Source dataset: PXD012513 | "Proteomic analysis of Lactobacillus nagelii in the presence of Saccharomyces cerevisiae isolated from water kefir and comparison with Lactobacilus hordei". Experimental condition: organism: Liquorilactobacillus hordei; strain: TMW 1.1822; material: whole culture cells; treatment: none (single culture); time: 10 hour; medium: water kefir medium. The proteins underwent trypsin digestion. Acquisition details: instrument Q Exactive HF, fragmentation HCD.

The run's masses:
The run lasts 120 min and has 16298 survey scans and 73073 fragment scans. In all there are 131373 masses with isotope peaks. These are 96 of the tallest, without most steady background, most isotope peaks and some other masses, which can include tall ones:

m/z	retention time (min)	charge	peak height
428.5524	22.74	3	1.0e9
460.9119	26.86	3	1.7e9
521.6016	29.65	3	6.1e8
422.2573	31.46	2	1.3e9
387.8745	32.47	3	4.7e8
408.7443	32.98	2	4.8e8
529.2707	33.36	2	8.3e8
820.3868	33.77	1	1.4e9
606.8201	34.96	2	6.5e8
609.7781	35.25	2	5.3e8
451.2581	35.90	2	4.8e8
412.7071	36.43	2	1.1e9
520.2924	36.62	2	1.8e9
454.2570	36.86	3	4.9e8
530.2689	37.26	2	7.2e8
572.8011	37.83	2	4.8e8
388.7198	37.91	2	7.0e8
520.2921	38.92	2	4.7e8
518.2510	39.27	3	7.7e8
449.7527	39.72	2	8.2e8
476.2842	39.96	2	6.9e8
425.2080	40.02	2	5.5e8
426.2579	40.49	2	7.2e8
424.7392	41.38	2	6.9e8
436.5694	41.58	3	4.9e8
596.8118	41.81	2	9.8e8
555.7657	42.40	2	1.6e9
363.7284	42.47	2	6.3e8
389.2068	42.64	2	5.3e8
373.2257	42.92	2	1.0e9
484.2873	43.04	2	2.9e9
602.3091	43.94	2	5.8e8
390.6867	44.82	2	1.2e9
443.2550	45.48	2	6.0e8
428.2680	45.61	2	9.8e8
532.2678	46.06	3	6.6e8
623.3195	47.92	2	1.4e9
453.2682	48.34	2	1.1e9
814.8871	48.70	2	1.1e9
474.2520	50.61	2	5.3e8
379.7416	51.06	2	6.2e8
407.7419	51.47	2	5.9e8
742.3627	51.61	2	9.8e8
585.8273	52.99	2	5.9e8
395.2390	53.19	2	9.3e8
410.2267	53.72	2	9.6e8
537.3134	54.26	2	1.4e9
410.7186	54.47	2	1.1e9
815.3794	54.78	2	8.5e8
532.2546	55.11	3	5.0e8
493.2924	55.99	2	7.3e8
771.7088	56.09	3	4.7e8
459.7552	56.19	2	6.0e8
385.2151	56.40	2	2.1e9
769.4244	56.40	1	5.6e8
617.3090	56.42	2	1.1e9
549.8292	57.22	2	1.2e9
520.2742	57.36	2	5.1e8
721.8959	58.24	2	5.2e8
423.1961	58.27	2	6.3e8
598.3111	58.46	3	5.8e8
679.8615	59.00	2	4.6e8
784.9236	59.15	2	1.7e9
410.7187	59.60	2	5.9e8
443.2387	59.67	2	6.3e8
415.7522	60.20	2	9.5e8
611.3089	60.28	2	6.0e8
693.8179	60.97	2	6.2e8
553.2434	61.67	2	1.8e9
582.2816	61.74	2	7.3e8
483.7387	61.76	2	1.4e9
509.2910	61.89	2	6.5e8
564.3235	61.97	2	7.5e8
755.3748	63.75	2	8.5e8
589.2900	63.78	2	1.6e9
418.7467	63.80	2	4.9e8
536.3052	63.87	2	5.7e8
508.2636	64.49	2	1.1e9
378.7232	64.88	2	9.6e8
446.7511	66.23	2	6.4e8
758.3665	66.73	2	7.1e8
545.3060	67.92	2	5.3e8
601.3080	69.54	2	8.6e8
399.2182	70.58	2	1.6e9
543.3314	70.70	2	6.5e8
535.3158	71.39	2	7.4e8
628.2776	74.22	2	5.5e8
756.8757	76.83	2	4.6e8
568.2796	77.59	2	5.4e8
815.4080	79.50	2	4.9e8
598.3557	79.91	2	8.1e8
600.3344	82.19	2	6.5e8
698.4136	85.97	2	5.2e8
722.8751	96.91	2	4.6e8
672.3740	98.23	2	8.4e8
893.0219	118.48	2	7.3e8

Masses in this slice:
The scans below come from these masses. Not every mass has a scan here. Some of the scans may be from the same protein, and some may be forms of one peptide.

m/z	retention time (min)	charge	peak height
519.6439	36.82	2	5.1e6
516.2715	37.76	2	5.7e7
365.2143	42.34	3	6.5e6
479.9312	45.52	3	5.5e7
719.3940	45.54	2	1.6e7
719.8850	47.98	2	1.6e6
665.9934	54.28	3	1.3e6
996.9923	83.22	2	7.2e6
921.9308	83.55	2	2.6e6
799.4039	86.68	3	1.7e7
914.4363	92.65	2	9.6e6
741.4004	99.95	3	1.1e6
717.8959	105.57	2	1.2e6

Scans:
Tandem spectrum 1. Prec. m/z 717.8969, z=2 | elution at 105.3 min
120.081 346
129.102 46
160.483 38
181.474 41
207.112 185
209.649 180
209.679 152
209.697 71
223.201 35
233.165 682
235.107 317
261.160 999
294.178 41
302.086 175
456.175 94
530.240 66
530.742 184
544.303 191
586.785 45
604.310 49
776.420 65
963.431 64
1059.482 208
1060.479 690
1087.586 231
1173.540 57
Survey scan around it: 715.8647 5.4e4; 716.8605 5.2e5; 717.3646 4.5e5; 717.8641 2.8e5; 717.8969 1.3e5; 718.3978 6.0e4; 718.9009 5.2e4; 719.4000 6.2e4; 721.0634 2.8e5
Ranking: no peptide assigned

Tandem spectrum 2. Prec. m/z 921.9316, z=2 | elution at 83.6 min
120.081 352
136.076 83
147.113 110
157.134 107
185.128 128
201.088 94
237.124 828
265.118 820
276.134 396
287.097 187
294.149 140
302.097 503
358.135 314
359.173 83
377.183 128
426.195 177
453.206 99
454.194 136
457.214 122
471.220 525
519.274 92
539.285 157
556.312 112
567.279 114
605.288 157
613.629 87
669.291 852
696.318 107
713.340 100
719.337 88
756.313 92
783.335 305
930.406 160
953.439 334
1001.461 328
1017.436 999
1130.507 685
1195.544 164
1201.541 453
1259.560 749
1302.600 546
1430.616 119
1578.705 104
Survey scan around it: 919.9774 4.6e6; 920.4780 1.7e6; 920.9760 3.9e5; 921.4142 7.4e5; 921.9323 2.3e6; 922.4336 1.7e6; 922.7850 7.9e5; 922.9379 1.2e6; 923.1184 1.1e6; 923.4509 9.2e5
Ranking:
- LAGNDIEISFNPDYM(ox)K, probability 99%
Peak identities:
mz,ion
1017.436,y_8
669.291,y_5
1259.560,y_10
1130.507,y_9
471.220,b_5
120.081,F immonium
953.439,y_8-CH4SO
358.135,int AGND
783.335,y_6
287.097,int GND
930.406,y_7
294.149,y_2
454.194,b_5-NH3
185.128,b_2
457.214,y_3
567.279,b_6-NH3
147.113,y_1
157.134,a_2
696.318,b_7-NH3
713.340,b_7
453.206,b_5-H2O
719.337,y_6-CH4SO
136.076,Y immonium
359.173,int FNP

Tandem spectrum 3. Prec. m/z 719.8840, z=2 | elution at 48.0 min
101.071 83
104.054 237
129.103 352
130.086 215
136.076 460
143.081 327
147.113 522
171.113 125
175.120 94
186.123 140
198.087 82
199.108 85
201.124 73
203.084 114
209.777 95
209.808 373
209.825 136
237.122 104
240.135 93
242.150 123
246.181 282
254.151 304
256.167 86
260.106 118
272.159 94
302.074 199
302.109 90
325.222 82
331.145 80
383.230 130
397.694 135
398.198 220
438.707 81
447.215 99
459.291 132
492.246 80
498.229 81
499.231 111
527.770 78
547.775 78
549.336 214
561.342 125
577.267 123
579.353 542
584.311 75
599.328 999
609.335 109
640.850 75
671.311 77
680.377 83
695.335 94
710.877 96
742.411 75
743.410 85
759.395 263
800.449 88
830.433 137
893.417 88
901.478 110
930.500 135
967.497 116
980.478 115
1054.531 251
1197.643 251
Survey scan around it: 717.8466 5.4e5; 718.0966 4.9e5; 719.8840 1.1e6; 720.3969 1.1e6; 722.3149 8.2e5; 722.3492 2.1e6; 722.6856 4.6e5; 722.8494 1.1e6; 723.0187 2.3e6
Ranking:
- ASLLSHAGQN(deam)NVVK, probability 98%
Peak identities:
mz,ion
147.113,y_1
129.103,y_1-H2O
254.151,b_3-H2O
246.181,y_2
759.395,y_7
1054.531,y_10
130.086,y_1-NH3
830.433,y_8
459.291,y_4
967.497,y_9
980.478,b_10
609.335,b_6
710.877,parent-H2O 2+
272.159,b_3
680.377,b_7
101.071,Q immonium
527.770,y_10 2+
547.775,b_11 2+
640.850,y_12 2+
584.311,y_11 2+

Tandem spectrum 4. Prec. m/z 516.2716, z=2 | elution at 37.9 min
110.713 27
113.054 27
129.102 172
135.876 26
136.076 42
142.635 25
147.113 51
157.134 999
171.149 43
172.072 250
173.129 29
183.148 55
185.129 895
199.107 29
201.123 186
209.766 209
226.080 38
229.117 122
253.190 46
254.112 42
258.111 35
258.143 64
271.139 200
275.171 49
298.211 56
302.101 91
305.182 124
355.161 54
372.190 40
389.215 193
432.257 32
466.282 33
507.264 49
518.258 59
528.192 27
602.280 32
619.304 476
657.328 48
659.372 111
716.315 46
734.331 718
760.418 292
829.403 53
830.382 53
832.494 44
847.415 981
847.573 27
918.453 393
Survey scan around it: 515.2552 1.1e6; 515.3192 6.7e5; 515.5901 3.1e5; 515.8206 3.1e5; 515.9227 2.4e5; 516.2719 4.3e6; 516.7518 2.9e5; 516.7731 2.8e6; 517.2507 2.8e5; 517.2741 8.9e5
Ranking:
- LALDTENQK, probability 99%
Peak identities:
mz,ion
157.134,a_2
847.415,y_7
185.129,b_2
734.331,y_6
619.304,y_5
918.453,y_8
389.215,y_3
201.123,int LD-CO
129.102,y_1-H2O
229.117,int LD
258.143,y_2-NH3
518.258,y_4
298.211,b_3
829.403,y_7-H2O
830.382,y_7-NH3
147.113,y_1
507.264,parent-H2O 2+
275.171,y_2
716.315,y_6-H2O
372.190,y_3-NH3
602.280,y_5-NH3

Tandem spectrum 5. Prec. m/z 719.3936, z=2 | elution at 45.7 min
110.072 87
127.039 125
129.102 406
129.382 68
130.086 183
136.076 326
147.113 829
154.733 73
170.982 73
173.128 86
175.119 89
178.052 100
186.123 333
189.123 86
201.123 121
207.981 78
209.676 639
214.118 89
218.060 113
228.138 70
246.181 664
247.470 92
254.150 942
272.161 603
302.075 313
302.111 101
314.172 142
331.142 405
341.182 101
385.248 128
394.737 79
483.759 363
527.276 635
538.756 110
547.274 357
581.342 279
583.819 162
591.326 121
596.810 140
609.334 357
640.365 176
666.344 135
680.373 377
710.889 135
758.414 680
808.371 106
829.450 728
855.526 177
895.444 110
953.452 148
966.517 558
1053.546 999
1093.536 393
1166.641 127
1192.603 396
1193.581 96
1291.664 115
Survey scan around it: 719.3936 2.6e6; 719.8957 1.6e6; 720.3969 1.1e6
Against scan 3, this peptide measures about 0.98 Da lighter. Recurring here: scan 3's b_3, b_6, b_7, y_1 and y_2. Shifted by that mass, divided by the ion's charge: scan 3's b_11 2+ to 547.274, y_7 to 758.414, y_8 to 829.450, y_9 to 966.517, y_10 to 1053.546.
Ranking:
- ASLLSHAGQNNVVK, probability 99%
Peak identities:
mz,ion
1053.546,y_10
254.150,b_3-H2O
147.113,y_1
829.450,y_8
758.414,y_7
246.181,y_2
527.276,y_10 2+
272.161,b_3
966.517,y_9
129.102,y_1-H2O
1192.603,b_12
1093.536,b_11
680.373,b_7
483.759,y_9 2+
609.334,b_6
547.274,b_11 2+
186.123,int NV-CO
581.342,a_6
130.086,y_1-NH3
640.365,y_12 2+
583.819,y_11 2+
596.810,b_12 2+
710.889,parent-NH3 2+
385.248,b_4
1166.641,y_11
591.326,b_6-H2O
201.123,int SL
1291.664,b_13
538.756,b_11-NH3 2+
214.118,int NV
110.072,H immonium
173.128,int SL-CO

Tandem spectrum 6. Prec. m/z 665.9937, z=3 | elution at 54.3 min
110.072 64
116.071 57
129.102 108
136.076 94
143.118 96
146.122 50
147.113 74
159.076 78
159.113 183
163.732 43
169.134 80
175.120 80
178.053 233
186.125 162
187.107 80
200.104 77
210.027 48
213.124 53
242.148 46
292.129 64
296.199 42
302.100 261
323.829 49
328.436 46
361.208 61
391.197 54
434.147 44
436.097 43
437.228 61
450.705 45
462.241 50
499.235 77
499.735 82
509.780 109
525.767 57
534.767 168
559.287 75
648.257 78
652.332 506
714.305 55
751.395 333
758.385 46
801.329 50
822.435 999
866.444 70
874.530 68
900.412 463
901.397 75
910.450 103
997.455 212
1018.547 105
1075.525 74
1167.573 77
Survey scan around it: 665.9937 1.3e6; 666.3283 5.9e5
Ranking: no reliable match

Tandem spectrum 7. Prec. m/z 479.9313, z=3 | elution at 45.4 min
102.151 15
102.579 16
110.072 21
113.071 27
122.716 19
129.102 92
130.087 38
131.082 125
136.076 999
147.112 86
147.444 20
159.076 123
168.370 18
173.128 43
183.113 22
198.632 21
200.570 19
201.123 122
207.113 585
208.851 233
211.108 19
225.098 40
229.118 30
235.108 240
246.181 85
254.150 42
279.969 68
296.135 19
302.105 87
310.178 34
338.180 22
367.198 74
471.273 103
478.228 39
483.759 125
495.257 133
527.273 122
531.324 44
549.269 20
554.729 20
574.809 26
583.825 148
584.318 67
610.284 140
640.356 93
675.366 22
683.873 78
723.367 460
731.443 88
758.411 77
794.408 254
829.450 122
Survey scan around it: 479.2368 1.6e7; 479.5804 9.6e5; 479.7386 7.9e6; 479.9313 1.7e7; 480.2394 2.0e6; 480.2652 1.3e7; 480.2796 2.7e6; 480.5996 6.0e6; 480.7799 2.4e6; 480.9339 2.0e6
Same neutral mass as scan 5, at another charge and at about the same time. Shared peaks include that scan's y_1, y_2, y_7, y_8, y_9 2+, y_10 2+ and y_12 2+.
Ranking:
- ASLLSHAGQNNVVK, probability 99%
Peak identities:
mz,ion
131.082,a_2
483.759,y_9 2+
159.076,b_2
829.450,y_8
527.273,y_10 2+
640.356,y_12 2+
129.102,y_1-H2O
147.112,y_1
246.181,y_2
683.873,y_13 2+
758.411,y_7
173.128,y_3 2+
254.150,b_3-H2O
130.087,y_1-NH3
574.809,y_11-H2O 2+
675.366,y_13-NH3 2+
338.180,int LSH
110.072,H immonium
296.135,int SHA
Probably co-isolated: YALDQGYK (2+), giving b_2 235.108, y_2 310.178, y_3 367.198, y_4 495.257, y_5 610.284, y_6 723.367, y_7 794.408

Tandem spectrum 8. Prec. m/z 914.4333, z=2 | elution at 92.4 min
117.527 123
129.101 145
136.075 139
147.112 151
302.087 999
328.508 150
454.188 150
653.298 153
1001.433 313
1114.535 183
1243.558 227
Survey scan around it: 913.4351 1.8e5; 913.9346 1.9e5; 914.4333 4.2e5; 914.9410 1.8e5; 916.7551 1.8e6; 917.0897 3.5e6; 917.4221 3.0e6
Ranking:
- LAGNDIEISFNPDYMK picked at isotope +1, probability 85%
Peak identities:
mz,ion
1001.433,y_8
1243.558,y_10
653.298,y_5
147.112,y_1
454.188,b_5-NH3
129.101,y_1-H2O
136.075,Y immonium

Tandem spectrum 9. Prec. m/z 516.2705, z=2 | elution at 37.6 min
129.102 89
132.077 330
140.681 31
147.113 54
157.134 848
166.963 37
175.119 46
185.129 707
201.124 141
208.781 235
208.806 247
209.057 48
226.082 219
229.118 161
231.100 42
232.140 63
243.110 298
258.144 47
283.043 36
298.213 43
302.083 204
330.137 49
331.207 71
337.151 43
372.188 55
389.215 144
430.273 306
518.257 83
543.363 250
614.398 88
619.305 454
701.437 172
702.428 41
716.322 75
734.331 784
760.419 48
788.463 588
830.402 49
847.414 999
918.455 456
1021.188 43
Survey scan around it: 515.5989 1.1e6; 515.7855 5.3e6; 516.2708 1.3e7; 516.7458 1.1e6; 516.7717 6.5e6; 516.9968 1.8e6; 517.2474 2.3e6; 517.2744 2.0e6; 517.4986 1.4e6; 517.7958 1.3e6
Same precursor as scan 4 and at about the same time. The peaks in common include scan 4's b_3, y_1, y_3, y_4, y_5, y_6, y_7 and y_8.
Ranking:
- LALDTENQK, probability 99%
Peak identities:
mz,ion
847.414,y_7
157.134,a_2
734.331,y_6
185.129,b_2
918.455,y_8
619.305,y_5
243.110,int NQ
229.118,int LD
389.215,y_3
201.124,int LD-CO
129.102,y_1-H2O
518.257,y_4
716.322,y_6-H2O
372.188,y_3-NH3
147.113,y_1
258.144,y_2-NH3
298.213,b_3

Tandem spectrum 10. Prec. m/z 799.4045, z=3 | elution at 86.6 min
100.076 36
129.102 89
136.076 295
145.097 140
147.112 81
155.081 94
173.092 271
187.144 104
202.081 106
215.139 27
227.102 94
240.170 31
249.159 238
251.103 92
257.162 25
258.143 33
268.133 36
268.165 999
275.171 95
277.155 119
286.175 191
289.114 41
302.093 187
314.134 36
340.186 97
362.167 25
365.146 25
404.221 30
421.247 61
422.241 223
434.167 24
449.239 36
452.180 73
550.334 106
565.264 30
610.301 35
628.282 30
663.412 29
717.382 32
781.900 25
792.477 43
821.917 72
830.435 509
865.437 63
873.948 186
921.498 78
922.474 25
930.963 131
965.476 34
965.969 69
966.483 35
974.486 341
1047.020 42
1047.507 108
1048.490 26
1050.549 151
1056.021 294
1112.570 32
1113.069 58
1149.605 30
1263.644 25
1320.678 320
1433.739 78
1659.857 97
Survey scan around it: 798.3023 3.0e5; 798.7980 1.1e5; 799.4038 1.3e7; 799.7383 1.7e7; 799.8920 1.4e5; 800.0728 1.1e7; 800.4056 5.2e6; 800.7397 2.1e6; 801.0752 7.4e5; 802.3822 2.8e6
Ranking:
- ATIYSNSPEIGNVEEELKFQK, probability 99%
Peak identities:
mz,ion
268.165,b_3-H2O
830.435,y_14 2+
974.486,y_17 2+
1320.678,y_11
136.076,Y immonium
1056.021,y_18 2+
173.092,b_2
249.159,int IY-CO
422.241,y_3
286.175,b_3
873.948,y_15 2+
1050.549,y_8
145.097,a_2
930.963,y_16 2+
277.155,int IY
1047.507,y_18-NH3 2+
202.081,int SN
550.334,y_4
187.144,int TI-CO
340.186,int PEI
1659.857,y_14
275.171,y_2
227.102,int PE
155.081,b_2-H2O
251.103,int YS
129.102,y_1-H2O
147.112,y_1
921.498,y_7
1433.739,y_12
452.180,int YSNS
821.917,y_14-NH3 2+
965.969,y_17-NH3 2+
865.437,y_15-NH3 2+
421.247,a_4
1113.069,y_19 2+ 13C
792.477,y_6
1047.020,y_18-H2O 2+
289.114,int SNS
314.134,int SPE
449.239,b_4
965.476,y_17-H2O 2+
258.143,y_2-NH3
1112.570,y_19 2+
717.382,y_12 2+
1149.605,y_9
663.412,y_5
215.139,int TI
922.474,y_16-NH3 2+
257.162,y_2-H2O
1263.644,y_10
365.146,int YSN
781.900,y_13 2+

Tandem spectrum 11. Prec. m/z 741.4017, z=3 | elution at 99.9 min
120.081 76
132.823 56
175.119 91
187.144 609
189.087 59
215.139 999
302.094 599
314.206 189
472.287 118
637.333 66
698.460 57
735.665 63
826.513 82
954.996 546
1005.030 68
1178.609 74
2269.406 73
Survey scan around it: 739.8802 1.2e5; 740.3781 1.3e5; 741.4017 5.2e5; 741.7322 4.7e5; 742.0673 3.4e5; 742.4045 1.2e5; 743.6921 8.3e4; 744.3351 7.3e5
Ranking:
- TLVPSEDQEHFIQLITPVR, probability 90%
Peak identities:
mz,ion
215.139,b_2
187.144,a_2
954.996,y_16 2+
314.206,b_3
472.287,y_4
175.119,y_1
826.513,y_7
120.081,F immonium
698.460,y_6

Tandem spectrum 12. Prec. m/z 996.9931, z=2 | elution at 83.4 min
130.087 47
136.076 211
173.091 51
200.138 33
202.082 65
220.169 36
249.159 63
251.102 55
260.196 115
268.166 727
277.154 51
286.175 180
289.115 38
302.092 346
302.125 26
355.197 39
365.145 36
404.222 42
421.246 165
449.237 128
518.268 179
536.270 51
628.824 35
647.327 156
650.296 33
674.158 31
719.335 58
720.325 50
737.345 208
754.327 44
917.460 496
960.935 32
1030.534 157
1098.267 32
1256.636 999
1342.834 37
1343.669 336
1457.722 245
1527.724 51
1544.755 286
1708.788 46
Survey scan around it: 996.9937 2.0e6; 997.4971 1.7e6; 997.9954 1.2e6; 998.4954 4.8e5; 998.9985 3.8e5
Against scan 10, this peptide measures about 403.22 Da lighter. Shared peaks include that scan's b_2, b_3 and b_4. Moved by the same mass: that scan's y_5 to 260.196 (y_2 here), y_8 to 647.327 (y_5 here), y_11 to 917.460 (y_8 here), y_12 to 1030.534 (y_9 here), y_14 to 1256.636 (y_11 here).
Ranking:
- ATIYSNSPEIGNVEEELK, probability 99%
Peak identities:
mz,ion
1256.636,y_11
268.166,b_3-H2O
917.460,y_8
1343.669,y_12
1544.755,y_14
1457.722,y_13
136.076,Y immonium
737.345,b_7
286.175,b_3
518.268,b_5-H2O
421.246,a_4
1030.534,y_9
647.327,y_5
449.237,b_4
260.196,y_2
202.082,int SN
249.159,int IY-CO
719.335,b_7-H2O
251.102,int YS
173.091,b_2
536.270,b_5
1527.724,y_14-NH3
277.154,int IY
720.325,b_7-NH3
130.087,y_1-NH3
289.115,int SNS
365.145,int YSN
628.824,y_11 2+

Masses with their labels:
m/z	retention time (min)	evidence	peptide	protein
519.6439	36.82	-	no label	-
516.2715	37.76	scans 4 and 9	LALDTENQK	Beta sliding clamp (A0A3S6QR74)
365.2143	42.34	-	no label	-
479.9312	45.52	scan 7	ASLLSHAGQNNVVK	Beta sliding clamp (A0A3S6QR74)
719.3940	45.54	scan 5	ASLLSHAGQNNVVK	Beta sliding clamp (A0A3S6QR74)
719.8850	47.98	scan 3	ASLLSHAGQN(deam)NVVK	Beta sliding clamp (A0A3S6QR74)
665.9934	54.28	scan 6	no label	-
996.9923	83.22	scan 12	ATIYSNSPEIGNVEEELK	Beta sliding clamp (A0A3S6QR74)
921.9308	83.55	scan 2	LAGNDIEISFNPDYM(ox)K	Beta sliding clamp (A0A3S6QR74)
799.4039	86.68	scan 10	ATIYSNSPEIGNVEEELKFQK	Beta sliding clamp (A0A3S6QR74)
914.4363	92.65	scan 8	LAGNDIEISFNPDYMK picked at isotope +1	Beta sliding clamp (A0A3S6QR74)
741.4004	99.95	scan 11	TLVPSEDQEHFIQLITPVR	Beta sliding clamp (A0A3S6QR74)
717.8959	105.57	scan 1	no label	-

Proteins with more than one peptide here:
- Scans 2, 3, 4, 5, 7, 8, 9, 10, 11 and 12: 6 peptides of Beta sliding clamp (BSQ49_00005, A0A3S6QR74, Liquorilactobacillus hordei). These scans cover residues 277-336 and 359-377 of its 379 residues.